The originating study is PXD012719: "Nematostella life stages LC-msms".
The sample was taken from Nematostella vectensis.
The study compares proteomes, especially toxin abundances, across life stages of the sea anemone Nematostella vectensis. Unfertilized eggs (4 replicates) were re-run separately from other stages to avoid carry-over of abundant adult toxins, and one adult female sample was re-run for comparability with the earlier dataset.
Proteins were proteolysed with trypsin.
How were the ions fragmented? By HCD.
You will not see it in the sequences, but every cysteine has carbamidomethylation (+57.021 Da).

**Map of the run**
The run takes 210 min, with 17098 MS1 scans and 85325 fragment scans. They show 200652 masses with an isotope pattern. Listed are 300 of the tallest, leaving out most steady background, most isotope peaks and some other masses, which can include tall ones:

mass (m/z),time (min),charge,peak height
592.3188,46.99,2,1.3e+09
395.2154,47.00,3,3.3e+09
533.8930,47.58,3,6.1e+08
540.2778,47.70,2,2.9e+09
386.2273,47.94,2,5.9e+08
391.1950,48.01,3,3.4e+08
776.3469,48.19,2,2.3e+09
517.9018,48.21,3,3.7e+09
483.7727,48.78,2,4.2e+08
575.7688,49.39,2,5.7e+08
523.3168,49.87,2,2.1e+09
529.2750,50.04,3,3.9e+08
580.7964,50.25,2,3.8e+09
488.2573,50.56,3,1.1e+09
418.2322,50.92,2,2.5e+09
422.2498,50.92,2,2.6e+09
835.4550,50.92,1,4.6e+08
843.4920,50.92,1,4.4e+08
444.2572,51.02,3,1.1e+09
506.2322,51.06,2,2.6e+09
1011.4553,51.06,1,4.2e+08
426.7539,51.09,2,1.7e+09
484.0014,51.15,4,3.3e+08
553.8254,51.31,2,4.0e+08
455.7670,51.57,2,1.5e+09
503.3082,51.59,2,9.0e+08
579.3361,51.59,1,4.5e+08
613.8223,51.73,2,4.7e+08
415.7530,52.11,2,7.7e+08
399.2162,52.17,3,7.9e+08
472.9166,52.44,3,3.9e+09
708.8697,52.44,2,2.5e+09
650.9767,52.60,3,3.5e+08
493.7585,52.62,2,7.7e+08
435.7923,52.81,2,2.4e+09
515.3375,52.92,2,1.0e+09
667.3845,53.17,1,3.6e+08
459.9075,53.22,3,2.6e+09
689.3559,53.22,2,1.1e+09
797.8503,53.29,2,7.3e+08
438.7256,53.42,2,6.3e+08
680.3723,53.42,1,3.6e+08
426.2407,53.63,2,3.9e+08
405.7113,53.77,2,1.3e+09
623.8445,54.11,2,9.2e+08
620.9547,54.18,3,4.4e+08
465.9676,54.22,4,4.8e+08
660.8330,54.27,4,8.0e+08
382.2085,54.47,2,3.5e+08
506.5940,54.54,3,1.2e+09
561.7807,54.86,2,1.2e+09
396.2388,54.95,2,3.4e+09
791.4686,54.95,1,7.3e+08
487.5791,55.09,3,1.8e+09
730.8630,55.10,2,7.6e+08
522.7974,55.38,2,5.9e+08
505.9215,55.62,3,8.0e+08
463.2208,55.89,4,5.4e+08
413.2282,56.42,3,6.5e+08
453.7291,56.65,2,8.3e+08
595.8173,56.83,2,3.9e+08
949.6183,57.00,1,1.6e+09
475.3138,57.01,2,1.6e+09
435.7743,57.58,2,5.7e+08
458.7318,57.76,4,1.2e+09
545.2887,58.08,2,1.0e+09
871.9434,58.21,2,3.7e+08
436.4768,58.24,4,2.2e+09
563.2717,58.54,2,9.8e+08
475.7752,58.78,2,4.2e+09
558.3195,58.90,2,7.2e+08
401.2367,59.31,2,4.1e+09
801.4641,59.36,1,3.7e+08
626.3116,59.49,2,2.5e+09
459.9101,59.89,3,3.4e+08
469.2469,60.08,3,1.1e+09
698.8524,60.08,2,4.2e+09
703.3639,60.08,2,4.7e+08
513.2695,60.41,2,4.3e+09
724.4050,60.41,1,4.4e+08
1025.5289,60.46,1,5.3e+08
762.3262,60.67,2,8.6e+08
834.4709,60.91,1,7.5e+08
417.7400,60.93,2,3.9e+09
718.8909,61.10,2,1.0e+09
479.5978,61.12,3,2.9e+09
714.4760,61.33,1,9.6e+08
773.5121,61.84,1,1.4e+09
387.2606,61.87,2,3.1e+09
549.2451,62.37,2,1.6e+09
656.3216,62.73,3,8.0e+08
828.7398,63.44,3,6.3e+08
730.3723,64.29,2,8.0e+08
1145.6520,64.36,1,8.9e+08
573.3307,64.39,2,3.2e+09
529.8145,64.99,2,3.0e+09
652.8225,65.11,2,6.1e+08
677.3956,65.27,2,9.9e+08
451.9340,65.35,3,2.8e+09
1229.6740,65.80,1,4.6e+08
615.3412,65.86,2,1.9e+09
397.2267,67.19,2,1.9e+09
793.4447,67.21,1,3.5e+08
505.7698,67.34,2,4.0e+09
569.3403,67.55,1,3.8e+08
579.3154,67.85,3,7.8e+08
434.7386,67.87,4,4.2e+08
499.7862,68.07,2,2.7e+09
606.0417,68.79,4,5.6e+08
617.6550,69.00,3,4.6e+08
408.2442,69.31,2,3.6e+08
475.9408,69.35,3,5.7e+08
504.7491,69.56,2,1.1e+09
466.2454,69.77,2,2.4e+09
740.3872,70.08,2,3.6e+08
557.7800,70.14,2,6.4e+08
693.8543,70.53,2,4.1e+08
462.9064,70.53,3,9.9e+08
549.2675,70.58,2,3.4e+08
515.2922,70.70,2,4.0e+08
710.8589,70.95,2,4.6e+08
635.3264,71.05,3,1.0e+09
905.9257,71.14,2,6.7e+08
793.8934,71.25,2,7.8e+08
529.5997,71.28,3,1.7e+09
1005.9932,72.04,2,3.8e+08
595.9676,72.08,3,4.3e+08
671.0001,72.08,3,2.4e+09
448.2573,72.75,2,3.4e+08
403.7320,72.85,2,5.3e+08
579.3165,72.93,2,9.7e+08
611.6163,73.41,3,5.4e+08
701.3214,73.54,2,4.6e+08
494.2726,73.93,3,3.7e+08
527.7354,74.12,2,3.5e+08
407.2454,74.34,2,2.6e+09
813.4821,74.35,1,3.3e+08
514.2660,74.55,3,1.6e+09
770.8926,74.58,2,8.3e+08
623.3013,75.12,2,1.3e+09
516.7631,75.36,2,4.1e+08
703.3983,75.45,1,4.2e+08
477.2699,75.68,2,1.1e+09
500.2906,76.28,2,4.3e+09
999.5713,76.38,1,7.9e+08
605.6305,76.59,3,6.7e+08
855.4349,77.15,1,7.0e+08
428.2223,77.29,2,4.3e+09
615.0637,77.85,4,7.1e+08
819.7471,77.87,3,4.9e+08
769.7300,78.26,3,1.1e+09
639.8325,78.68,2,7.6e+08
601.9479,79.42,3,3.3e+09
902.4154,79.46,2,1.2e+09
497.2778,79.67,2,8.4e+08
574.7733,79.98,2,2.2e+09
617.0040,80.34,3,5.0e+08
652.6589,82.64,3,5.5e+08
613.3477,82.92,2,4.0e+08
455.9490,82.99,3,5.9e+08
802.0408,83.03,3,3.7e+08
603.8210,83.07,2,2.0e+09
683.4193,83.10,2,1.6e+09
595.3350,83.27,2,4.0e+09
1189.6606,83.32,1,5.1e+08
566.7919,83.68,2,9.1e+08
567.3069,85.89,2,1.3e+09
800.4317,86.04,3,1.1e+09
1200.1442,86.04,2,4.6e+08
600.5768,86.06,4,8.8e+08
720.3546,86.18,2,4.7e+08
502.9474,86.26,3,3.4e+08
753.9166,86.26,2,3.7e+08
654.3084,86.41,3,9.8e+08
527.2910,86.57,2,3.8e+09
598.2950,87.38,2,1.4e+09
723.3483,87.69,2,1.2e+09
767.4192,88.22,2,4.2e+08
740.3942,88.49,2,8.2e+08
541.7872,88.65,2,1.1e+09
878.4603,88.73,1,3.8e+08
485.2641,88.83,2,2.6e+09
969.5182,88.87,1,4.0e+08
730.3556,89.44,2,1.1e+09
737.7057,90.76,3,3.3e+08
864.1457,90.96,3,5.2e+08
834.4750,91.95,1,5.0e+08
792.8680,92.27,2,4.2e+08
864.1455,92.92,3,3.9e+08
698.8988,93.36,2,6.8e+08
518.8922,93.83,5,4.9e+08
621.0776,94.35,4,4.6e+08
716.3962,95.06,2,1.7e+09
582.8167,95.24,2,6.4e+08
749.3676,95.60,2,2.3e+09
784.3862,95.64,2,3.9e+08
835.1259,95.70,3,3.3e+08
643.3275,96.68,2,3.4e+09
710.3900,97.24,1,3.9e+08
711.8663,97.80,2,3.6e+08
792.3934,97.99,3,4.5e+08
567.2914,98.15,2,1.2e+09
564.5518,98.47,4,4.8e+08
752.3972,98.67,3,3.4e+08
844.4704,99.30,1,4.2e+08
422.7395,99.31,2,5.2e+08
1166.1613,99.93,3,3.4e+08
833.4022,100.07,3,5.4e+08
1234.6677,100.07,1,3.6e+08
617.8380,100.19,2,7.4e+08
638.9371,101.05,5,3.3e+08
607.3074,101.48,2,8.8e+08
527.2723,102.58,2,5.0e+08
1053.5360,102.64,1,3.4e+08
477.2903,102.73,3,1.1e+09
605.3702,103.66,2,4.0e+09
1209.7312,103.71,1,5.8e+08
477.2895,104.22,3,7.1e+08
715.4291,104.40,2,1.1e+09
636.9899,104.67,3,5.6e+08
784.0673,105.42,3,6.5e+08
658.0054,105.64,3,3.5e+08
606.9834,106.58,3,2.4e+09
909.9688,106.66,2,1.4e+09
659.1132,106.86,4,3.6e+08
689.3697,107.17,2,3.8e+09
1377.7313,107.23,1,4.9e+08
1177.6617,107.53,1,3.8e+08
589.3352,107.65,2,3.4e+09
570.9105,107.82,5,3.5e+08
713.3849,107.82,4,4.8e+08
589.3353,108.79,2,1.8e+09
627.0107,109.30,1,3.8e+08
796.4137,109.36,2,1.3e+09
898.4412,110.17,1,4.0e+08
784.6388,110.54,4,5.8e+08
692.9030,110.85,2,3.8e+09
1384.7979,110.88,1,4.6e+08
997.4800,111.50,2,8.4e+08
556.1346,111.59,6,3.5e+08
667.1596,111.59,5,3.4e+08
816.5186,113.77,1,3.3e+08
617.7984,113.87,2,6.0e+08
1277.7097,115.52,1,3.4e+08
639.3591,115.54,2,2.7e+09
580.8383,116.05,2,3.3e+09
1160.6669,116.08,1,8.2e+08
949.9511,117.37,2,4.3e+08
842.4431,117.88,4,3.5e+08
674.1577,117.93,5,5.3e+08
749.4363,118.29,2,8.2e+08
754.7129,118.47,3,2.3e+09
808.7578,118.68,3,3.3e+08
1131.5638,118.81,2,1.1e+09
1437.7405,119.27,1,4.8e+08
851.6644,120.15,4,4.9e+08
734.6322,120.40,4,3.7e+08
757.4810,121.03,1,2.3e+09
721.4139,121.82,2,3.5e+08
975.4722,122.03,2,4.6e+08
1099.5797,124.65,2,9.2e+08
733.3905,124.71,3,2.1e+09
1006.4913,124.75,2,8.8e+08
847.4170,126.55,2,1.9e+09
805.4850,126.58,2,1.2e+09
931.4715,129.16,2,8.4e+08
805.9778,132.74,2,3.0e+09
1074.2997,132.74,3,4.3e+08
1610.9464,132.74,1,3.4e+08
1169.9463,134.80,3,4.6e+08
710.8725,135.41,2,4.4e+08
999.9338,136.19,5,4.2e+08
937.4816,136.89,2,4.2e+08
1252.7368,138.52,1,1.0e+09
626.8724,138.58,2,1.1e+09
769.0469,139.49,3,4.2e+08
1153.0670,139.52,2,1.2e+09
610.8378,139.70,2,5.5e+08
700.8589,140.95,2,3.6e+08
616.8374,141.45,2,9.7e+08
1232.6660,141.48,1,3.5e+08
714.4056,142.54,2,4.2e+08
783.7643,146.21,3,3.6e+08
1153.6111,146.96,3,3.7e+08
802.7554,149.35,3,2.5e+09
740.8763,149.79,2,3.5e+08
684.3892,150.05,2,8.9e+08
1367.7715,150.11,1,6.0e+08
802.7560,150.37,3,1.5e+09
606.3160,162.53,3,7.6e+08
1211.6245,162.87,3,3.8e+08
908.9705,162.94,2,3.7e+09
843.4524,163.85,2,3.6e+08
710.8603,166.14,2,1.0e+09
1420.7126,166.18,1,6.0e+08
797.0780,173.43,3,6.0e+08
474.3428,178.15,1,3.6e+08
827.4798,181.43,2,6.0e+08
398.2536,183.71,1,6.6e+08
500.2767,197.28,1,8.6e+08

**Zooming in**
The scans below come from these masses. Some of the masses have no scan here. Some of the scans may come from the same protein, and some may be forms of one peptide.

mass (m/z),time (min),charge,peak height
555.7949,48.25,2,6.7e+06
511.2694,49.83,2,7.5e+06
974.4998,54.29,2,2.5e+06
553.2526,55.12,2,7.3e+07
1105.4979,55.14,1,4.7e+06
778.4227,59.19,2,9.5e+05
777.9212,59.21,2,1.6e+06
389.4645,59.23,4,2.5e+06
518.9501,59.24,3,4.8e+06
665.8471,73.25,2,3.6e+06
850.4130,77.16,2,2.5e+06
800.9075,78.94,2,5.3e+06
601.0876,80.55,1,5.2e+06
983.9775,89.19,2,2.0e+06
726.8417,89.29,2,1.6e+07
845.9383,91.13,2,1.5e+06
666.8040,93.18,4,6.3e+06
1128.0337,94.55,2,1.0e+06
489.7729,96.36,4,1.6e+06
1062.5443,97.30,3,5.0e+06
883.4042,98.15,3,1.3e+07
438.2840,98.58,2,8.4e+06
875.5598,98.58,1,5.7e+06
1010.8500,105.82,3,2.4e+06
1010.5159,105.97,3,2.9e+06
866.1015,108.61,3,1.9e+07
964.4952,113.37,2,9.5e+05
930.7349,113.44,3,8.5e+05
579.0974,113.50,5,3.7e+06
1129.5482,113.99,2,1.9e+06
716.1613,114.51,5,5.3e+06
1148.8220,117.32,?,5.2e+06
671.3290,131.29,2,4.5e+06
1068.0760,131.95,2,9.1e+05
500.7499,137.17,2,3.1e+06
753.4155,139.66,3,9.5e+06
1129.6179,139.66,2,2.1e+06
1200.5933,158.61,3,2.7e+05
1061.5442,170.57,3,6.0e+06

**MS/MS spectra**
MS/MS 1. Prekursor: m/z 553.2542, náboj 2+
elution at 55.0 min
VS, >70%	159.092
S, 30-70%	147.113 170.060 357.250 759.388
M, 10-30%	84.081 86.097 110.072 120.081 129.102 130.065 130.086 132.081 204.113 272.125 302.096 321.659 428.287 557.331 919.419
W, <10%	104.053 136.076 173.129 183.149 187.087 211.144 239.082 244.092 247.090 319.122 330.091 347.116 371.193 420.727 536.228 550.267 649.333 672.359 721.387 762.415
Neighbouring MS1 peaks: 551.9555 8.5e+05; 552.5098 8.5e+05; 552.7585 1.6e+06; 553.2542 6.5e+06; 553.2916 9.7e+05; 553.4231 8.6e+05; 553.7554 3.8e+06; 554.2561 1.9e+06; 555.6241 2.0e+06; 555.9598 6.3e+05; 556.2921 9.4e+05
Peptide: WCSDEAPIK
Probability: 0.99
Identified fragments: {"159.092": "imm. W", "759.388": "y7", "357.250": "y3", "147.113": "y1", "86.097": "imm. L/I", "129.102": "y1-H2O", "919.419": "y8", "84.081": "imm. K-NH3", "428.287": "y4", "130.086": "y1-NH3", "557.331": "y5", "347.116": "b2", "319.122": "a2", "672.359": "y6", "371.193": "y7-H2O++", "183.149": "int(PI-CO)", "211.144": "int(PI)"}

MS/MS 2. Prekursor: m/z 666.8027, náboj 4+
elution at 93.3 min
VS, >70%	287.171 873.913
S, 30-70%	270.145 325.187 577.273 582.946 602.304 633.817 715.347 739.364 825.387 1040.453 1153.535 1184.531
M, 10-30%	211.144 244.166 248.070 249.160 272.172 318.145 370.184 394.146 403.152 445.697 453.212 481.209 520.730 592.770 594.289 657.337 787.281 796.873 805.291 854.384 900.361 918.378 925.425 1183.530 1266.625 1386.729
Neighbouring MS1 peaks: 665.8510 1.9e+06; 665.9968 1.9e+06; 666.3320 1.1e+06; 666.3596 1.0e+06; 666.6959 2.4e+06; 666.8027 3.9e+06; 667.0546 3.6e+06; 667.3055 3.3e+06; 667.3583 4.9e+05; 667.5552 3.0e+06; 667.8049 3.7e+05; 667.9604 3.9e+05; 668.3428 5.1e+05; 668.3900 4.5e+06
Peptide: SCM(ox)ATHTLPGYYLLDADHGSWPR
Probability: 0.70
Identified fragments: {"873.913": "y15++", "577.273": "y10++", "582.946": "y15+++", "1040.453": "y9", "739.364": "y6", "602.304": "y5", "633.817": "y11++", "715.347": "y12++", "1153.535": "y10", "825.387": "y14++", "403.152": "b7++", "918.378": "b8", "318.145": "int(PGY)", "248.070": "b2", "854.384": "y7", "394.146": "b7-H2O++", "520.730": "y9++", "925.425": "y8", "370.184": "y6++", "805.291": "b7", "272.172": "y2", "481.209": "int(PGYY)", "594.289": "int(PGYYL)", "1266.625": "y11", "796.873": "y13++", "787.281": "b7-H2O", "900.361": "b8-H2O", "211.144": "int(LP)"}

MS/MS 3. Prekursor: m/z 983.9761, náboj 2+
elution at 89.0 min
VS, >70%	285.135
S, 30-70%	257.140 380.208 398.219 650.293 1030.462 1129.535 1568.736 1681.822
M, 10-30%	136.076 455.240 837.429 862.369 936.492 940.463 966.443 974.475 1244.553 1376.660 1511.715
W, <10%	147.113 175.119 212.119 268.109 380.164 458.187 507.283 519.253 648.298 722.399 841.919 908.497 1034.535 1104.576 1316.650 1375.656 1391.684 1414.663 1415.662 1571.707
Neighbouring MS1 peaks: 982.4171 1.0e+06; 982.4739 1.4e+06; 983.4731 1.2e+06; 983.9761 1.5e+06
Peptide: HFIGPGLDVPAPDMGTGER with an M+1 precursor
Probability: 0.99
Identified fragments: {"285.135": "b2", "1030.462": "y10", "380.208": "b3-H2O", "257.140": "a2", "1568.736": "y16", "1129.535": "y11", "650.293": "y6", "1681.822": "y17", "398.219": "b3", "936.492": "b9", "455.240": "b4", "1511.715": "y15", "974.475": "prec-H2O++", "1244.553": "y12", "837.429": "b8", "862.369": "y8", "175.119": "y1", "722.399": "b7", "519.253": "y5", "908.497": "a9", "1104.576": "b11", "1415.662": "y14 isotope", "1414.663": "y14"}

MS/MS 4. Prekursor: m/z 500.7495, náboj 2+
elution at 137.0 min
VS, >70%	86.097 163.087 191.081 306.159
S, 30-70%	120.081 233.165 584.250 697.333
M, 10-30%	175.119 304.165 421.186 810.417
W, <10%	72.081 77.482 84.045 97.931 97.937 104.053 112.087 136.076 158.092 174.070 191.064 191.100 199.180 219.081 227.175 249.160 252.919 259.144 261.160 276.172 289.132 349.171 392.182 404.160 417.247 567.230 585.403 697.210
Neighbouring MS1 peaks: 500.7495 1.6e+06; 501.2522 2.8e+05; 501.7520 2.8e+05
Peptide: (carb)-FILYDMR
Probability: 0.90
Identified fragments: {"86.097": "imm. L/I", "191.081": "b1", "306.159": "y2", "163.087": "a1", "697.333": "y5", "120.081": "imm. F", "584.250": "y4", "304.165": "b2", "810.417": "y6", "175.119": "y1", "421.186": "y3", "276.172": "a2", "289.132": "y2-NH3", "136.076": "imm. Y", "199.180": "int(IL-CO)", "158.092": "y1-NH3", "404.160": "y3-NH3", "417.247": "b3", "227.175": "int(IL)", "112.087": "imm. R-NH3", "392.182": "int(LYD)", "349.171": "y5++", "104.053": "imm. M"}

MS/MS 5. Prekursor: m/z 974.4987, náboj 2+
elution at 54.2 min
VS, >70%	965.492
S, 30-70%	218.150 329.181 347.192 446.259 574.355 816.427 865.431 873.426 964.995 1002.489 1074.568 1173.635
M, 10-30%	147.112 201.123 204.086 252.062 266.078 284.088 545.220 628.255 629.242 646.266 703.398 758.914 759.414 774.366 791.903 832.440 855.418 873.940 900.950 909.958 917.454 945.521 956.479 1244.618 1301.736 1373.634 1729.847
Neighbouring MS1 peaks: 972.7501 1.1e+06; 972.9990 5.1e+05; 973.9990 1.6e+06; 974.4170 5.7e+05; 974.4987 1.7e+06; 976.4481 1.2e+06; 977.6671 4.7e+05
Peptide: LSDDNTKVELEEKVEAK with an M+1 precursor
Probability: 0.99
Identified fragments: {"965.492": "prec-NH3++", "1173.635": "y10", "1074.568": "y9", "218.150": "y2", "964.995": "prec-H2O++", "329.181": "y3-H2O", "347.192": "y3", "873.426": "b8", "865.431": "b15++", "446.259": "y4", "574.355": "y5", "816.427": "y14++", "945.521": "y8", "832.440": "y7", "759.414": "y13++ isotope", "900.950": "b16++", "703.398": "y6", "917.454": "y16++", "1301.736": "y11", "147.112": "y1", "774.366": "b7", "758.914": "y13++", "1373.634": "b12", "873.940": "y15++", "646.266": "b6", "201.123": "b2", "855.418": "b8-H2O", "1729.847": "b15", "791.903": "b14-H2O++", "629.242": "b6-NH3", "545.220": "b5", "628.255": "b6-H2O"}

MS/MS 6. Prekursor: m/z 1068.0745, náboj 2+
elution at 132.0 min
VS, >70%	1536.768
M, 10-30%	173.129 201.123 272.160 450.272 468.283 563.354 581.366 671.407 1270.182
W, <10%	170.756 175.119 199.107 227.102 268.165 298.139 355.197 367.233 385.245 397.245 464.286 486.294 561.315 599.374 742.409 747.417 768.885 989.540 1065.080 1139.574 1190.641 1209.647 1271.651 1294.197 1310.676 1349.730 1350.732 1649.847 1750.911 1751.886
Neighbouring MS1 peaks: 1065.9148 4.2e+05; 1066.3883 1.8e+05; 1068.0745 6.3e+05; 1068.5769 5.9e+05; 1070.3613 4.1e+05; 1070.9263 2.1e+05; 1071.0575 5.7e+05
Peptide: TVALTLPETGYELSVTWVR
Probability: 0.99
Identified fragments: {"1536.768": "y13", "468.283": "b5-H2O", "272.160": "b3", "581.366": "b6-H2O", "201.123": "b2", "173.129": "a2", "1310.676": "y11", "1649.847": "y14", "768.885": "y13++", "1209.647": "y10", "227.102": "int(PE)", "1750.911": "y15", "486.294": "b5", "175.119": "y1", "561.315": "y4", "385.245": "b4", "747.417": "y6", "367.233": "b4-H2O", "199.107": "int(PE-CO)", "989.540": "y8", "599.374": "b6"}

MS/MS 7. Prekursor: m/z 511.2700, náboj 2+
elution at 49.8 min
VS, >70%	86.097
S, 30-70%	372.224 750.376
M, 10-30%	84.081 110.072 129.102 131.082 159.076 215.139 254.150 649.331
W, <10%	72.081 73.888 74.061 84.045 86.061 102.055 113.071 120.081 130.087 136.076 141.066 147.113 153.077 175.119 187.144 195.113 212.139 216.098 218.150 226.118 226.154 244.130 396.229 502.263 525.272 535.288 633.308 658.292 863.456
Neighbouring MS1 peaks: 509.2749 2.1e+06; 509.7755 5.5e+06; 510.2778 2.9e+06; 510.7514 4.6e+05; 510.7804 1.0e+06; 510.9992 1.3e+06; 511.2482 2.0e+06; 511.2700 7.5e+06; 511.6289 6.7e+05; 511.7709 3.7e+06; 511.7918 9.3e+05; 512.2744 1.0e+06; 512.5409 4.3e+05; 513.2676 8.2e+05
Peptide: GTITNYPGAK
Probability: 0.99
Identified fragments: {"86.097": "imm. L/I", "750.376": "y7", "372.224": "y4", "129.102": "y1-H2O", "84.081": "imm. K-NH3", "215.139": "int(TI)", "254.150": "b3-H2O", "649.331": "y6", "159.076": "b2", "131.082": "a2", "147.113": "y1", "187.144": "int(TI-CO)", "535.288": "y5", "74.061": "imm. T", "863.456": "y8", "218.150": "y2", "130.087": "y1-NH3", "141.066": "b2-H2O", "226.118": "int(PGA)", "502.263": "prec-H2O++", "136.076": "imm. Y", "216.098": "int(TN)"}

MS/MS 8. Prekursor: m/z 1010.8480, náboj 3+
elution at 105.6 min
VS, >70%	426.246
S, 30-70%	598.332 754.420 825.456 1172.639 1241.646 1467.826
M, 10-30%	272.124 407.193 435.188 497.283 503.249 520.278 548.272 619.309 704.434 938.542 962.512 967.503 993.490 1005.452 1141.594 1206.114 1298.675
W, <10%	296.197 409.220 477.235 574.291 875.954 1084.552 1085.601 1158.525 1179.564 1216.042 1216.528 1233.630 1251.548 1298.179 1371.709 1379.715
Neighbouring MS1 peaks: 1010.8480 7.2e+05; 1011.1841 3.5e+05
Peptide: AAEYLAENNTGDNAKPVVSFIAGVTAPPGR with an M+1 precursor
Probability: 0.90
Identified fragments: {"426.246": "y4", "825.456": "y9", "754.420": "y8", "1467.826": "y15", "598.332": "y6", "1241.646": "y25++", "1172.639": "y12", "272.124": "b3", "938.542": "y10", "497.283": "y5", "1298.675": "y26++ isotope", "1206.114": "y24++", "435.188": "b4", "407.193": "a4", "1141.594": "y23++", "548.272": "b5", "520.278": "a5", "619.309": "b6", "296.197": "int(PVV)", "1379.715": "y27++", "1085.601": "y11", "1298.179": "y26++", "477.235": "int(AEYL)", "409.220": "y4-NH3"}

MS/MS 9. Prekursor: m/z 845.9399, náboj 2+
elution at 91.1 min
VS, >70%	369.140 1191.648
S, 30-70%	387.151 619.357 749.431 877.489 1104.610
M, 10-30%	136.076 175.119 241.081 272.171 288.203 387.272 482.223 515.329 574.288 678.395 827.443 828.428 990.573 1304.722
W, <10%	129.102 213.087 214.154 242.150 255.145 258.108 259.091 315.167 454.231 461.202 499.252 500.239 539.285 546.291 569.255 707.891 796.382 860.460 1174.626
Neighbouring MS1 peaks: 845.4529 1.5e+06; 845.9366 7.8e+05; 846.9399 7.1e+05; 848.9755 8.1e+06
Peptide: EEQISNLQAYQVLR
Probability: 0.99
Identified fragments: {"1191.648": "y10", "369.140": "b3-H2O", "877.489": "y7", "749.431": "y6", "387.151": "b3", "1104.610": "y9", "241.081": "b2-H2O", "678.395": "y5", "1304.722": "y11", "990.573": "y8", "175.119": "y1", "288.203": "y2", "515.329": "y4", "387.272": "y3", "482.223": "b4-H2O", "136.076": "imm. Y", "500.239": "b4", "258.108": "int(EQ)", "796.382": "b7-H2O", "707.891": "y12-H2O++", "569.255": "b5-H2O", "1174.626": "y10-NH3", "214.154": "int(QI-CO)", "259.091": "b2", "860.460": "y7-NH3", "242.150": "int(QI)", "315.167": "int(ISN)"}

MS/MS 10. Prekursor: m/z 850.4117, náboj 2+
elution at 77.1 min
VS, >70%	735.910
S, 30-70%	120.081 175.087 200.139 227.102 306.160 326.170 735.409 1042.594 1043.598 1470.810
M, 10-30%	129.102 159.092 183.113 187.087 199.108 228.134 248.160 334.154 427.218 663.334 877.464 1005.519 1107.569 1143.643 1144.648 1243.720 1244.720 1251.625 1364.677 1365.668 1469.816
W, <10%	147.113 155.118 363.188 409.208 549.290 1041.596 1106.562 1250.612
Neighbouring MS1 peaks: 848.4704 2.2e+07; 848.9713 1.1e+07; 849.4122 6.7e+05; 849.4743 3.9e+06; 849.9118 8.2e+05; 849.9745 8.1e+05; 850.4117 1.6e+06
Peptide: FWNGSTGATLNSVDTK with an M+2 precursor
Probability: 0.95
Not ruled out: FWN(deam)GSTGATLNSVDTK with an M+1 precursor [0.05]
Identified fragments (top candidate): {"120.081": "imm. F", "306.160": "a2", "334.154": "b2", "129.102": "y1-H2O", "248.160": "y2", "1365.668": "y14 isotope", "159.092": "imm. W", "1251.625": "y13 isotope", "1364.677": "y14", "1005.519": "y10", "1107.569": "y11 isotope", "663.334": "y6", "877.464": "y8", "1250.612": "y13", "1106.562": "y11", "363.188": "y3", "147.113": "y1", "549.290": "y5"}

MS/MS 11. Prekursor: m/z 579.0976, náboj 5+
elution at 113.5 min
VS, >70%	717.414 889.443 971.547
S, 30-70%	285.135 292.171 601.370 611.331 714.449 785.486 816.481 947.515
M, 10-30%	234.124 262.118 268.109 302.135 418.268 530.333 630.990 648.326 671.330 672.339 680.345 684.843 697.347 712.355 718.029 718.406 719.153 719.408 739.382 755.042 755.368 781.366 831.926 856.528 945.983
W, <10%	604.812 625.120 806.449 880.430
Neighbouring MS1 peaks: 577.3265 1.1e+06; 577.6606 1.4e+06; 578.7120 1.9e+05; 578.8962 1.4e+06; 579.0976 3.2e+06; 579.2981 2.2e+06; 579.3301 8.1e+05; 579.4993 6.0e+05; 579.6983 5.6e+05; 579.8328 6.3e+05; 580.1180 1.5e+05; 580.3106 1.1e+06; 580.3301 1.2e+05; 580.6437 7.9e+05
Peptide: GVFHGIQNFLDSEKYAHMVGLETGLK with an M+1 precursor
Probability: 0.90
Identified fragments: {"717.414": "y7", "889.443": "y16++", "816.481": "y8", "947.515": "y9", "611.331": "b6", "945.983": "y17++", "718.029": "y19+++", "630.990": "y17+++", "418.268": "y4", "739.382": "b7", "831.926": "y15++", "880.430": "y16-H2O++"}

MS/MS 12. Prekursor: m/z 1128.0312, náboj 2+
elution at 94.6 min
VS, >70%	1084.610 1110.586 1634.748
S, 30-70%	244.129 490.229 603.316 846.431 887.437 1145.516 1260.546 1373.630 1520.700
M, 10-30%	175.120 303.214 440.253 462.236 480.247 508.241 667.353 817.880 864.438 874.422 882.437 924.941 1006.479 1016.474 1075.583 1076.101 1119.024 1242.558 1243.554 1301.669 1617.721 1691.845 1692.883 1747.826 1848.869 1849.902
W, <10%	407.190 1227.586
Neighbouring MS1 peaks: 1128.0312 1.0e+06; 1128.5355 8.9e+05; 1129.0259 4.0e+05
Peptide: SGVYTINFLDEEGYSNYRK
Probability: 0.99
Identified fragments: {"1634.748": "y13", "1260.546": "y10", "1373.630": "y11", "490.229": "b5-H2O", "1145.516": "y9", "887.437": "y7", "1520.700": "y12", "244.129": "b3", "603.316": "b6-H2O", "1747.826": "y14", "667.353": "y5", "1848.869": "y15", "508.241": "b5", "1119.024": "prec-H2O++", "1617.721": "y13-NH3", "1016.474": "y8", "1006.479": "y16++", "924.941": "y15++", "882.437": "b8", "817.880": "y13++", "480.247": "a5", "303.214": "y2", "874.422": "y14++", "407.190": "b4"}

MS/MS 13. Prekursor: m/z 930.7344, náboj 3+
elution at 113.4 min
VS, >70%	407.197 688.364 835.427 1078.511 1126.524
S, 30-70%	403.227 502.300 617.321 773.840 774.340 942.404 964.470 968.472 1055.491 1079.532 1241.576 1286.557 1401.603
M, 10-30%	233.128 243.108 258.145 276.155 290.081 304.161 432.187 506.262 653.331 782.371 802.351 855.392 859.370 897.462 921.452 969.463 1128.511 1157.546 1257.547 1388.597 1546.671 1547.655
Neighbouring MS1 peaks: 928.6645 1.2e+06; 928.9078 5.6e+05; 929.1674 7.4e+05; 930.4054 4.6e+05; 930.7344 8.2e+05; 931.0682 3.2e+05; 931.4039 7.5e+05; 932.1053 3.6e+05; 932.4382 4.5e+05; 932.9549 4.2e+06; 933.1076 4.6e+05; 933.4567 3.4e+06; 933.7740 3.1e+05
Peptide: KYFEASEICEMCYNEFADVVER with an M+1 precursor
Probability: 0.99
Identified fragments: {"835.427": "y7", "1078.511": "y9", "688.364": "y6", "1241.576": "y10", "964.470": "y8", "968.472": "b8", "617.321": "y5", "1401.603": "y11", "502.300": "y4", "403.227": "y3", "1257.547": "b10", "855.392": "b7", "1128.511": "b9", "304.161": "y2", "290.081": "int(CE)", "1388.597": "b11"}

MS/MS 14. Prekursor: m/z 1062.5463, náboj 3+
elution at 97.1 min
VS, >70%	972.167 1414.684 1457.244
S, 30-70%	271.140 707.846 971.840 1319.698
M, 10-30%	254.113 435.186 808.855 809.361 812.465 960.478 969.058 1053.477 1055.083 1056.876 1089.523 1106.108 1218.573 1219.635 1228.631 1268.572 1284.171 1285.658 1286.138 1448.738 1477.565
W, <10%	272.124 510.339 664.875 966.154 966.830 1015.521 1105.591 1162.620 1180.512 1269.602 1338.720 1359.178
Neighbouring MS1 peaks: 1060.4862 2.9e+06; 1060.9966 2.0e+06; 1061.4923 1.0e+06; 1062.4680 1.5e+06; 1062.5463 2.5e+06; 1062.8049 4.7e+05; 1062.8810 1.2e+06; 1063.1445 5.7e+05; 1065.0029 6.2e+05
Peptide: AAEYLAENNTGDNAKPVVSFIAGVTAPPGRR
Probability: 0.90
Identified fragments: {"1319.698": "y26++", "1219.635": "y24++", "812.465": "y16++", "1284.171": "y25++", "969.058": "y19++", "1448.738": "y28-H2O++", "1056.876": "prec-NH3+++", "254.113": "b3-H2O", "1055.083": "y21++", "435.186": "b4", "272.124": "b3", "1162.620": "y23++", "664.875": "y13++", "1105.591": "y22++"}

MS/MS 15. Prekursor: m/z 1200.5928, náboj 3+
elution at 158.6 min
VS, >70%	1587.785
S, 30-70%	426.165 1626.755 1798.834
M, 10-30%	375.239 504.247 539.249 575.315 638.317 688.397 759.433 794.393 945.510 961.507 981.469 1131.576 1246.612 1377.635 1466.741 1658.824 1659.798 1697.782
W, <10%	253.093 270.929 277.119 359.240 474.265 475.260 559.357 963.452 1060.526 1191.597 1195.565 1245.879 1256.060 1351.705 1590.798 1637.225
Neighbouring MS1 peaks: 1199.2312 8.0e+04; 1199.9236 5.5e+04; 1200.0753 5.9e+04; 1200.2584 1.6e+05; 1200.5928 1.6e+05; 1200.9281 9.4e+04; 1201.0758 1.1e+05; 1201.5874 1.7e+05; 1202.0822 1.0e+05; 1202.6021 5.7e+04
Peptide: FYDLVSQQPIMSISTTQAPLMDADWALTDALR with an M+2 precursor
Probability: 0.98
Identified fragments: {"1587.785": "y14", "426.165": "b3", "794.393": "y14++", "759.433": "y7", "1246.612": "y11", "638.317": "b5", "688.397": "y6", "1658.824": "y15", "945.510": "y8", "539.249": "b4", "1377.635": "y12", "575.315": "y5", "1131.576": "y10", "981.469": "b8", "474.265": "y4", "1195.565": "y22-NH3++", "359.240": "y3", "963.452": "b8-H2O", "1191.597": "b10", "1060.526": "y9"}

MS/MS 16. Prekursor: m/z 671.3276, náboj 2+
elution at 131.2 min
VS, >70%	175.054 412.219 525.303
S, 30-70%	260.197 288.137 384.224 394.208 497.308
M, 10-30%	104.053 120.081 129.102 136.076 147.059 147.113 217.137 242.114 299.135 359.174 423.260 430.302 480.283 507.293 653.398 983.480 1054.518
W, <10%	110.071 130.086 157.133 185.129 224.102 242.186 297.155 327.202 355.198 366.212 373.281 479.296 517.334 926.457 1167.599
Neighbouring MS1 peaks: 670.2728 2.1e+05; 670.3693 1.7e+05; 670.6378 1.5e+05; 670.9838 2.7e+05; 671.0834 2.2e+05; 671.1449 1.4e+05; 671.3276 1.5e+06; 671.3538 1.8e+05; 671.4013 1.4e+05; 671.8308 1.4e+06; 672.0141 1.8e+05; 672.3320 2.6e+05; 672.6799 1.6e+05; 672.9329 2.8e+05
Peptide: (carb)-MLAGSTWEYLK
Probability: 0.90
Identified fragments: {"175.054": "b1", "288.137": "b2", "260.197": "y2", "104.053": "imm. M", "147.059": "a1", "983.480": "y8", "129.102": "y1-H2O", "1054.518": "y9", "147.113": "y1", "136.076": "imm. Y", "359.174": "b3", "423.260": "y3", "157.133": "int(LA-CO)", "185.129": "int(LA)", "130.086": "y1-NH3", "1167.599": "y10", "926.457": "y7", "242.186": "y2-H2O"}

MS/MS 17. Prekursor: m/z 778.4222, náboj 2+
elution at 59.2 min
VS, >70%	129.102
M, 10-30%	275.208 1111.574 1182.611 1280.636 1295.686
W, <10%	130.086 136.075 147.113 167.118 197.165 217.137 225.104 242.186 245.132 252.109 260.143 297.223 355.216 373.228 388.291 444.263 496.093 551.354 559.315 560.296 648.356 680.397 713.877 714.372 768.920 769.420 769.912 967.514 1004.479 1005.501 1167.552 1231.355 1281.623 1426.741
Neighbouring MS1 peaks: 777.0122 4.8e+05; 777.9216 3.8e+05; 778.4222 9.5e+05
Peptide: KMLAGSTWEYLKK with an M+1 precursor
Probability: 0.99
Identified fragments: {"129.102": "y1-H2O", "1295.686": "y11", "1182.611": "y10", "275.208": "y2", "1111.574": "y9", "1280.636": "b11", "136.075": "imm. Y", "147.113": "y1", "444.263": "b4", "388.291": "y3", "769.420": "prec-H2O++ isotope", "373.228": "b3", "1426.741": "y12", "242.186": "int(LK)", "551.354": "y4", "1167.552": "b10", "355.216": "b3-H2O", "714.372": "y12++ isotope", "260.143": "b2", "648.356": "y11++", "768.920": "prec-H2O++", "713.877": "y12++", "130.086": "y1-NH3", "1004.479": "b9", "245.132": "int(ML)", "680.397": "y5", "967.514": "y7", "217.137": "int(ML-CO)"}

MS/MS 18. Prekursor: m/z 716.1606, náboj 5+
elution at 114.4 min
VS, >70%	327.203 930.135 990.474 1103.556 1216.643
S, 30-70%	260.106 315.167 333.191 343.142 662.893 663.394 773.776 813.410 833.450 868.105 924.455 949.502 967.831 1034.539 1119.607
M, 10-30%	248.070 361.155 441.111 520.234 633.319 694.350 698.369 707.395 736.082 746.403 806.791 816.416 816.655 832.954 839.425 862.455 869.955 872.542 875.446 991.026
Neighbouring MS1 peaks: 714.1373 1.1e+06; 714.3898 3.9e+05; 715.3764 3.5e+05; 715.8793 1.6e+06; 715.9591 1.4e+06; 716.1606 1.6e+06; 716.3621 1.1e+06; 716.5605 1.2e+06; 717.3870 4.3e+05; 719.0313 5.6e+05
Peptide: SQVCSILWSNEYKEIISGHGFSQHQLTIWK with an M+1 precursor
Probability: 0.85
Identified fragments: {"930.135": "y23+++", "967.831": "y24+++", "868.105": "y22+++", "813.410": "y14++", "333.191": "y2", "343.142": "int(CSI-H2O)", "315.167": "b3", "1034.539": "y26+++", "991.026": "y17++", "361.155": "int(CSI)", "869.955": "y15++"}

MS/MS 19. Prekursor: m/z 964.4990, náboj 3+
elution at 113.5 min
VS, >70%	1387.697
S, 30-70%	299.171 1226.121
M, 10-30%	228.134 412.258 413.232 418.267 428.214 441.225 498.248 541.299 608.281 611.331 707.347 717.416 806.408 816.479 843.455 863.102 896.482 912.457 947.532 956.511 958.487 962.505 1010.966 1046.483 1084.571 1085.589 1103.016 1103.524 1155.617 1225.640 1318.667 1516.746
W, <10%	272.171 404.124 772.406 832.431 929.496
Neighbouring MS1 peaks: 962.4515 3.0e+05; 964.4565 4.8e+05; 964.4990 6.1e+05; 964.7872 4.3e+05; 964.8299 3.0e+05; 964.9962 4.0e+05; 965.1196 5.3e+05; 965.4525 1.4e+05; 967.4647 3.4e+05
Peptide: GVFHGIQNFLDSEKYAHMVGLETGLK with an M+1 precursor
Probability: 0.80
Not ruled out: GVFHGIQN(deam)FLDSEKYAHMVGLETGLK [0.10]
Identified fragments (top candidate): {"299.171": "int(GIQ)", "1225.640": "y22++", "863.102": "y23+++", "1084.571": "y10", "717.416": "y7", "441.225": "b4", "947.532": "y9", "1155.617": "y11", "498.248": "b5", "1318.667": "y12", "958.487": "prec-NH3+++", "611.331": "b6", "816.479": "y8", "413.232": "a4", "418.267": "y4", "929.496": "y9-H2O"}

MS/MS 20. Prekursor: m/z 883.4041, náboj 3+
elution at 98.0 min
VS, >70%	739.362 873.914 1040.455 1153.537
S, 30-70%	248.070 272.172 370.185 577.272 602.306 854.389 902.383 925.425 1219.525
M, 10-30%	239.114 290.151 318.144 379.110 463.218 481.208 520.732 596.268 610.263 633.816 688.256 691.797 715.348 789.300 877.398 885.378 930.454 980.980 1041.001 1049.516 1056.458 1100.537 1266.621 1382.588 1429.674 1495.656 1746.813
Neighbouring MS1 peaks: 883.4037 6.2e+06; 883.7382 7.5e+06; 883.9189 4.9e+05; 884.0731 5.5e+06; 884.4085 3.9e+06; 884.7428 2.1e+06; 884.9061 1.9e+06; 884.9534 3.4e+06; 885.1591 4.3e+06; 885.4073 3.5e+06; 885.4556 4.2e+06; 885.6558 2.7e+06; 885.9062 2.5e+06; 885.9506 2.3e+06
Peptide: SCMATHTLPGYYLLDADHGSWPR
Probability: 0.75
Identified fragments: {"1040.455": "y9", "739.362": "y6", "1153.537": "y10", "873.914": "y15++", "602.306": "y5", "902.383": "b8", "925.425": "y8", "854.389": "y7", "248.070": "b2", "1219.525": "b11", "370.185": "y6++", "577.272": "y10++", "272.172": "y2", "1266.621": "y11", "1382.588": "b12", "877.398": "prec-H2O+++", "789.300": "b7", "610.263": "b11++", "1746.813": "y15", "691.797": "b12++", "1049.516": "y18++", "463.218": "y8++", "980.980": "y17++", "633.816": "y11++", "930.454": "y16++", "520.732": "y9++", "239.114": "int(TH)", "318.144": "int(PGY)", "379.110": "b3", "1056.458": "b10", "715.348": "y12++", "481.208": "int(PGYY)", "688.256": "b6", "1429.674": "y12", "1041.001": "y18-NH3++", "1495.656": "b13"}

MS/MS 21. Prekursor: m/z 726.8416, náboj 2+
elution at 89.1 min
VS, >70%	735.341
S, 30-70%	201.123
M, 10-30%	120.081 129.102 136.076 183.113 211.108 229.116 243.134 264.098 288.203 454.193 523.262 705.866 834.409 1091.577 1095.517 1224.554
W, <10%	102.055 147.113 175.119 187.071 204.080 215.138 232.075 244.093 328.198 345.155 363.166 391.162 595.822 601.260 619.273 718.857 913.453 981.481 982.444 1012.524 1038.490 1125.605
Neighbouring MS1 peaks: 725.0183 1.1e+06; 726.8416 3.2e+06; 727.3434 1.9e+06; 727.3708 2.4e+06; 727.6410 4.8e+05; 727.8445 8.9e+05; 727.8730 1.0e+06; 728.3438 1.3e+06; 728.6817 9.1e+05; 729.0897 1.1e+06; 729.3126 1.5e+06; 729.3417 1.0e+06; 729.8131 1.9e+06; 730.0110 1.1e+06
Peptide: CAEEYNLGLDIR
Probability: 0.90
Identified fragments: {"136.076": "imm. Y", "288.203": "y2", "204.080": "a2", "102.055": "imm. E", "175.119": "y1", "232.075": "b2"}

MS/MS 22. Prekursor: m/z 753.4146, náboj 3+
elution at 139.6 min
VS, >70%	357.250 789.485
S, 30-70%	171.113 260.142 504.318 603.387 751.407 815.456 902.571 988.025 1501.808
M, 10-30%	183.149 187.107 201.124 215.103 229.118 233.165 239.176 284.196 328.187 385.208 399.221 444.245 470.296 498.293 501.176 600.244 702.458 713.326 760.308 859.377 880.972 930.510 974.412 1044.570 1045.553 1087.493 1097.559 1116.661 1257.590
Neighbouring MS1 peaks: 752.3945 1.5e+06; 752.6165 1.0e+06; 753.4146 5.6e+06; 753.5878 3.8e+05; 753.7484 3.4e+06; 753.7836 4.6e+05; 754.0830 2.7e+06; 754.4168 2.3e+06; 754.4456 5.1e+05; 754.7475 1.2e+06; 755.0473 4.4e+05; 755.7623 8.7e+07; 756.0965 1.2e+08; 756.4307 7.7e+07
Peptide: GILDVMKPCQDVLSVVFPIK
Probability: 0.99
Identified fragments: {"357.250": "y3", "789.485": "y7", "902.571": "y8", "171.113": "b2", "1501.808": "y13", "504.318": "y4", "751.407": "y13++", "988.025": "y17++", "260.142": "int(MK)", "815.456": "y14++", "603.387": "y5", "880.972": "y15++", "328.187": "int(LDV)", "1044.570": "y18++", "229.118": "int(LD)", "501.176": "int(PCQD)", "930.510": "y16++", "498.293": "b5", "284.196": "b3", "702.458": "y6", "399.221": "b4", "1257.590": "b11", "201.124": "int(LS)", "1116.661": "y10", "187.107": "int(SV)", "470.296": "a5", "713.326": "int(PCQDVL)", "215.103": "int(DV)", "600.244": "int(PCQDV)"}

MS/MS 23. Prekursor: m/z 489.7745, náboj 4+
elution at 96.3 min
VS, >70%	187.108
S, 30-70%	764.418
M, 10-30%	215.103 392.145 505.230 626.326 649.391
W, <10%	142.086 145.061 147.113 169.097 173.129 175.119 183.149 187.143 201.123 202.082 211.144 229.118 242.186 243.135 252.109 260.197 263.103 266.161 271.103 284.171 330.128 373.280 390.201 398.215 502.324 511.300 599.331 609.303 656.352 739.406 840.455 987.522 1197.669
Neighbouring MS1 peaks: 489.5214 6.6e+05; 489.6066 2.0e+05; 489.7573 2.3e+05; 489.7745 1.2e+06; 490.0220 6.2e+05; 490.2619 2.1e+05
Peptide: SGGSLDIKPLFTIDINHK with an M+1 precursor
Probability: 0.90
Identified fragments: {"626.326": "y5", "145.061": "b2", "739.406": "y6", "840.455": "y7", "147.113": "y1", "511.300": "y4", "398.215": "y3", "284.171": "y2", "599.331": "y10++", "987.522": "y8", "1197.669": "y10", "609.303": "y5-NH3", "202.082": "b3", "266.161": "y2-H2O", "271.103": "b4-H2O"}

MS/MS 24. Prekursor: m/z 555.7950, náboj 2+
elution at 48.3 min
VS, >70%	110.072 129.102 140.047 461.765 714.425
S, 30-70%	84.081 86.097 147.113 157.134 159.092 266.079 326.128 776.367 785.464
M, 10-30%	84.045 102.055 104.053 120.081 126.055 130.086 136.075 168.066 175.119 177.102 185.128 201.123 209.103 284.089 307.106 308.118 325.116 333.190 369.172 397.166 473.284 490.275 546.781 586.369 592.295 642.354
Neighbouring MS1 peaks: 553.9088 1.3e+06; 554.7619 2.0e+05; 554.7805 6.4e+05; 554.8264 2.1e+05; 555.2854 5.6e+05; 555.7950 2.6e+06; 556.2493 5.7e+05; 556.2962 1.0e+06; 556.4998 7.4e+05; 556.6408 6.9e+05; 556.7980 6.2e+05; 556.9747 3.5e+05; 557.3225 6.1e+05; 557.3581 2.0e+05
Peptide: MGHAGAIIAGGR
Probability: 0.99
Identified fragments: {"110.072": "imm. H", "461.765": "y10++", "714.425": "y8", "86.097": "imm. L/I", "785.464": "y9", "326.128": "b3", "157.134": "int(AI-CO)", "209.103": "int(HA)", "175.119": "y1", "397.166": "b4", "490.275": "y11++", "308.118": "b3-H2O", "586.369": "y6", "104.053": "imm. M", "473.284": "y5", "369.172": "a4", "185.128": "int(AI)"}

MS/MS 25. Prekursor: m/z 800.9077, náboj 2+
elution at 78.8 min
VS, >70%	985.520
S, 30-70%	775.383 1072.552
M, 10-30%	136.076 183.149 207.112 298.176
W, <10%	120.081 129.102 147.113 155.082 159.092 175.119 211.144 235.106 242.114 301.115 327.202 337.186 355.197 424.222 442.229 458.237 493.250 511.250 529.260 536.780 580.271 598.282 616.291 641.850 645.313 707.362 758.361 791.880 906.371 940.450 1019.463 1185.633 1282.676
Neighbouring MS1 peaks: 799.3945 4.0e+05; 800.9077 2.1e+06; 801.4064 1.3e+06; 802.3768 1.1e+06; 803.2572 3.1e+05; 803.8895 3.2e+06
Peptide: SSSGPLSPLPNNFQR
Probability: 0.90
Identified fragments: {"985.520": "y8", "775.383": "y6", "1072.552": "y9", "183.149": "int(PL-CO)", "298.176": "int(PLS)", "175.119": "y1", "211.144": "int(PL)", "242.114": "int(SGP)", "355.197": "int(SGPL)", "616.291": "b7", "120.081": "imm. F", "511.250": "b6-H2O", "155.082": "int(GP)", "598.282": "b7-H2O", "641.850": "y11++", "529.260": "b6", "301.115": "b4-H2O", "536.780": "y9++", "1185.633": "y10", "758.361": "y6-NH3"}

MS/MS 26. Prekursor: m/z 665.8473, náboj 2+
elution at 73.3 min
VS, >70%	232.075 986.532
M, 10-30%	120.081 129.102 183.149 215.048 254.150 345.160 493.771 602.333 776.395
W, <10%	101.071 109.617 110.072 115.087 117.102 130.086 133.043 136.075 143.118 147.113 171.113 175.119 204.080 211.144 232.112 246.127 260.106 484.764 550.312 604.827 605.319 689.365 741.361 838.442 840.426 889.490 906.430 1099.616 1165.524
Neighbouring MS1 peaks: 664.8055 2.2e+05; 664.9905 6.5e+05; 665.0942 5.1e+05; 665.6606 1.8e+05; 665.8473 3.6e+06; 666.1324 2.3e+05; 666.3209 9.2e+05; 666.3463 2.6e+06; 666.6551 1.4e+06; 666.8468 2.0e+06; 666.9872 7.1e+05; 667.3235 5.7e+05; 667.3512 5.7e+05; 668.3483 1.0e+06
Peptide: ACIPLSSPGMAVK
Probability: 0.99
Identified fragments: {"232.075": "b2", "986.532": "y10", "493.771": "y10++", "602.333": "y6", "776.395": "y8", "129.102": "y1-H2O", "183.149": "int(IP-CO)", "345.160": "b3", "204.080": "a2", "147.113": "y1", "211.144": "int(IP)", "689.365": "y7", "550.312": "y11++", "1099.616": "y11", "133.043": "imm. C(cam)", "484.764": "y10-H2O++", "143.118": "int(AV-CO)", "171.113": "int(AV)", "130.086": "y1-NH3", "260.106": "int(GMA)"}

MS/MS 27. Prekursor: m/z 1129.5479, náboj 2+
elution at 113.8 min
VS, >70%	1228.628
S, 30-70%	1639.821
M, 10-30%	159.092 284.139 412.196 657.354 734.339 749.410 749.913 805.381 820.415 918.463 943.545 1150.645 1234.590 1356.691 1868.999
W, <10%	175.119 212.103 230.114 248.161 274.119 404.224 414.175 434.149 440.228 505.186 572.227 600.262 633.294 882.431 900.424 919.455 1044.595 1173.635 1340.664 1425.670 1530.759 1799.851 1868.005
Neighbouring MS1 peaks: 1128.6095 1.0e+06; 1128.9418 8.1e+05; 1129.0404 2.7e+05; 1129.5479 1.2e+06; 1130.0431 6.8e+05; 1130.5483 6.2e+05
Peptide: AISWCPWQPNVLATGGGTADR with an M+1 precursor
Probability: 0.90
Identified fragments: {"1228.628": "y13", "1639.821": "y16", "412.196": "int(PWQ)", "918.463": "y10", "159.092": "imm. W", "805.381": "y9", "820.415": "y16++", "734.339": "y8", "284.139": "int(PW)", "1356.691": "y14", "175.119": "y1", "633.294": "y7", "212.103": "int(PN)", "1799.851": "y17", "274.119": "int(SW)", "440.228": "b4-H2O", "434.149": "int(SWC)", "600.262": "b5-H2O", "230.114": "int(ATG)", "900.424": "y17++", "572.227": "int(CPWQ)"}

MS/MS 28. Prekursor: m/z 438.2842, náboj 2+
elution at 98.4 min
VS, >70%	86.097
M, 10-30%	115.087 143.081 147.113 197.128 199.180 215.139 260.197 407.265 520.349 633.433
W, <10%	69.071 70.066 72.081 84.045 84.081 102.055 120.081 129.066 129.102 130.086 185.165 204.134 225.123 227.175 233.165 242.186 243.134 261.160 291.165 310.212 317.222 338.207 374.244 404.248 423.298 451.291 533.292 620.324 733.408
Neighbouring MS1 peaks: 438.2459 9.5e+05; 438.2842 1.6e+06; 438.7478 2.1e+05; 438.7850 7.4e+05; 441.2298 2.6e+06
Peptide: EILIFIK
Probability: 0.99
Identified fragments: {"86.097": "imm. L/I", "407.265": "y3", "147.113": "y1", "215.139": "a2", "520.349": "y4", "633.433": "y5", "260.197": "y2", "199.180": "int(IL-CO)", "233.165": "int(IF-CO)", "374.244": "int(LIF)", "129.102": "y1-H2O", "227.175": "int(IL)", "130.086": "y1-NH3", "338.207": "b3-H2O", "261.160": "int(IF)", "120.081": "imm. F", "84.081": "imm. K-NH3", "225.123": "b2-H2O", "243.134": "b2", "84.045": "imm. E-H2O", "102.055": "a1", "317.222": "y5++", "451.291": "b4-H2O", "242.186": "y2-H2O"}

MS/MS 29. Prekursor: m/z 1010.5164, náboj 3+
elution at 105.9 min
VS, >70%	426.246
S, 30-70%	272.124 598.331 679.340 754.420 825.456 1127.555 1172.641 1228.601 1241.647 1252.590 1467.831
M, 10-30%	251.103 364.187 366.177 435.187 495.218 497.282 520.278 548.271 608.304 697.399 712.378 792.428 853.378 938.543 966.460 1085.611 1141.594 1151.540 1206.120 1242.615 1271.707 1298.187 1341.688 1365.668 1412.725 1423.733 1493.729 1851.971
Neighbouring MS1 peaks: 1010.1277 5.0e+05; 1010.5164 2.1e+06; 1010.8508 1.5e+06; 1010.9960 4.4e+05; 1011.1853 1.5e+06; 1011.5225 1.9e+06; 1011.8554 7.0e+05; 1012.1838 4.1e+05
Against scan 14, the neutral mass is about 156.09 Da lighter. Recurring here: scan 14's b3 and b4. Moved by the same mass, divided by the ion's charge: scan 14's y24++ to 1141.594 (y23++ here), y25++ to 1206.120 (y24++ here), y26++ to 1241.647 (y25++ here).
Peptide: AAEYLAENNTGDNAKPVVSFIAGVTAPPGR
Probability: 0.99
Identified fragments: {"426.246": "y4", "754.420": "y8", "825.456": "y9", "1467.831": "y15", "598.331": "y6", "1241.647": "y25++", "272.124": "b3", "1172.641": "y12", "938.543": "y10", "435.187": "b4", "497.282": "y5", "1206.120": "y24++", "1141.594": "y23++", "548.271": "b5", "1298.187": "y26++", "1271.707": "y13", "697.399": "y7", "520.278": "a5", "1085.611": "y11"}

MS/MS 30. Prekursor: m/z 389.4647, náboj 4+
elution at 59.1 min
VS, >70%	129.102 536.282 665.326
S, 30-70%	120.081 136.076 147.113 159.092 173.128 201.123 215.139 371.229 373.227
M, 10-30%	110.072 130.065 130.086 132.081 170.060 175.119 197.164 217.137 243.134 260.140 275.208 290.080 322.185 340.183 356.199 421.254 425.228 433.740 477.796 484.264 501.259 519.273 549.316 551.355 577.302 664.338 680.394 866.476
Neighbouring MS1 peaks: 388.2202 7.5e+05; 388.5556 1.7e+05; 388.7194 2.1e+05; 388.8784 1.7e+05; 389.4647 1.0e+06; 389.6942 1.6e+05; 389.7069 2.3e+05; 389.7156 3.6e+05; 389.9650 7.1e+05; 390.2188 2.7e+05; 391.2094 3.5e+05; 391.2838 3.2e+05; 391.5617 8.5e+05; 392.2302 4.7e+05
Peptide: KMLAGSTWEYLKK
Probability: 0.99
Identified fragments: {"129.102": "y1-H2O", "147.113": "y1", "159.092": "imm. W", "136.076": "imm. Y", "373.227": "b3", "130.086": "y1-NH3", "680.394": "y5", "275.208": "y2", "551.355": "y4", "260.140": "b2", "484.264": "y7++", "356.199": "b3-NH3", "433.740": "y6++", "866.476": "y6", "425.228": "y6-NH3++", "519.273": "y8-NH3++"}

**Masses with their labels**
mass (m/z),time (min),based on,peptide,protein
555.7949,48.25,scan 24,MGHAGAIIAGGR,"Succinate--CoA ligase [ADP/GDP-forming] subunit alpha, mitochondrial (A7SLY9)"
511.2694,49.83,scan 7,GTITNYPGAK,Glutamate dehydrogenase (A7S6F3)
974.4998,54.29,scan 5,LSDDNTKVELEEKVEAK with an M+1 precursor,ADF-H domain-containing protein (A7RYS8)
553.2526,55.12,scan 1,WCSDEAPIK,ADF-H domain-containing protein (A7RYS8)
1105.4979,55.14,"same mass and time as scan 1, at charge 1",WCSDEAPIK,ADF-H domain-containing protein (A7RYS8)
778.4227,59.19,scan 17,KMLAGSTWEYLKK with an M+1 precursor,ADF-H domain-containing protein (A7RYS8)
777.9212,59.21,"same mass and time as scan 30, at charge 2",KMLAGSTWEYLKK,ADF-H domain-containing protein (A7RYS8)
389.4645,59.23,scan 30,KMLAGSTWEYLKK,ADF-H domain-containing protein (A7RYS8)
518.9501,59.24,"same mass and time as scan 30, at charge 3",KMLAGSTWEYLKK,ADF-H domain-containing protein (A7RYS8)
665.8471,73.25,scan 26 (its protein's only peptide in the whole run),ACIPLSSPGMAVK,Nucleoporin Nup37 (A7S101) (rests on one peptide)
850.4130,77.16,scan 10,FWNGSTGATLNSVDTK with an M+2 precursor,CDC20/Fizzy WD40 domain-containing protein (A7SY11)
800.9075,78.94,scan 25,SSSGPLSPLPNNFQR,CDC20/Fizzy WD40 domain-containing protein (A7SY11)
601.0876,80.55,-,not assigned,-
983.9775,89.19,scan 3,HFIGPGLDVPAPDMGTGER with an M+1 precursor,Glutamate dehydrogenase (A7S6F3)
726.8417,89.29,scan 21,CAEEYNLGLDIR,Glutamate dehydrogenase (A7S6F3)
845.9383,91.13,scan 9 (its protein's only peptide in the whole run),EEQISNLQAYQVLR,Pentacotripeptide-repeat region of PRORP domain-containing protein (A7RGN6) (rests on one peptide)
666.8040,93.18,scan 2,SCM(ox)ATHTLPGYYLLDADHGSWPR (uncertain),-
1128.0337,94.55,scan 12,SGVYTINFLDEEGYSNYRK,Translocon-associated protein subunit delta (A7SP86)
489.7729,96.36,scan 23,SGGSLDIKPLFTIDINHK with an M+1 precursor,Translocon-associated protein subunit delta (A7SP86)
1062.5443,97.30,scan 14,AAEYLAENNTGDNAKPVVSFIAGVTAPPGRR,"Succinate--CoA ligase [ADP/GDP-forming] subunit alpha, mitochondrial (A7SLY9)"
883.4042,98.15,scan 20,SCMATHTLPGYYLLDADHGSWPR (uncertain),-
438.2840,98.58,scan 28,EILIFIK,ADF-H domain-containing protein (A7RYS8)
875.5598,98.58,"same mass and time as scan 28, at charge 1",EILIFIK,ADF-H domain-containing protein (A7RYS8)
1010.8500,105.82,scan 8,AAEYLAENNTGDNAKPVVSFIAGVTAPPGR with an M+1 precursor,"Succinate--CoA ligase [ADP/GDP-forming] subunit alpha, mitochondrial (A7SLY9)"
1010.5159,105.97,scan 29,AAEYLAENNTGDNAKPVVSFIAGVTAPPGR,"Succinate--CoA ligase [ADP/GDP-forming] subunit alpha, mitochondrial (A7SLY9)"
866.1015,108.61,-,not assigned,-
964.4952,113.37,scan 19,GVFHGIQNFLDSEKYAHMVGLETGLK with an M+1 precursor (uncertain),Glutamate dehydrogenase (A7S6F3)
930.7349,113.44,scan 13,KYFEASEICEMCYNEFADVVER with an M+1 precursor,ADF-H domain-containing protein (A7RYS8)
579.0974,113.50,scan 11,GVFHGIQNFLDSEKYAHMVGLETGLK with an M+1 precursor,Glutamate dehydrogenase (A7S6F3)
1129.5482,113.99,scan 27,AISWCPWQPNVLATGGGTADR with an M+1 precursor,CDC20/Fizzy WD40 domain-containing protein (A7SY11)
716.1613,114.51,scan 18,SQVCSILWSNEYKEIISGHGFSQHQLTIWK with an M+1 precursor,CDC20/Fizzy WD40 domain-containing protein (A7SY11)
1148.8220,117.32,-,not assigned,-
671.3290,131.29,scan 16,(carb)-MLAGSTWEYLK,ADF-H domain-containing protein (A7RYS8)
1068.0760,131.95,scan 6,TVALTLPETGYELSVTWVR,DH domain-containing protein (A7RJR9)
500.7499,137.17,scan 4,(carb)-FILYDMR,ADF-H domain-containing protein (A7RYS8)
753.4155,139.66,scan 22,GILDVMKPCQDVLSVVFPIK,Glutamate dehydrogenase (A7S6F3)
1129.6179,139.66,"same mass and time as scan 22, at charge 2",GILDVMKPCQDVLSVVFPIK,Glutamate dehydrogenase (A7S6F3)
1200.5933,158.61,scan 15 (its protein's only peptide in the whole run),FYDLVSQQPIMSISTTQAPLMDADWALTDALR with an M+2 precursor,Nucleoporin Nup37 (A7S101) (rests on one peptide)
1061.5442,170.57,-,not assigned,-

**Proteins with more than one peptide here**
- Scans 1, 4, 5, 13, 16, 17, 28 and 30: 7 peptides of ADF-H domain-containing protein (NEMVEDRAFT_v1g236760, A7RYS8). These scans cover residues 40-56, 83-89, 99-114, 116-128 and 135-156 of its 156 residues.
- Scans 3, 7, 11, 19, 21 and 22: 5 peptides of Glutamate dehydrogenase (NEMVEDRAFT_v1g243194, A7S6F3). These scans cover residues 87-106, 196-214, 258-283, 339-348 and 506-517 of its 540 residues.
- Scans 8, 14, 24 and 29: 3 peptides of Succinate--CoA ligase [ADP/GDP-forming] subunit alpha, mitochondrial (NEMVEDRAFT_v1g246109, A7SLY9). These scans cover residues 246-288 of its 331 residues.
- Scans 10, 18, 25 and 27: 4 peptides of CDC20/Fizzy WD40 domain-containing protein (NEMVEDRAFT_v1g137394, A7SY11). These scans cover residues 39-53, 386-406 and 410-455 of its 526 residues.
- Scans 12 and 23: 2 peptides of Translocon-associated protein subunit delta (NEMVEDRAFT_v1g237405, A7SP86). These scans cover residues 97-115 and 119-136 of its 171 residues.
- Scans 15 and 26: 2 peptides of Nucleoporin Nup37 (NEMVEDRAFT_v1g242089, A7S101). These scans cover residues 159-171 and 191-222 of its 274 residues.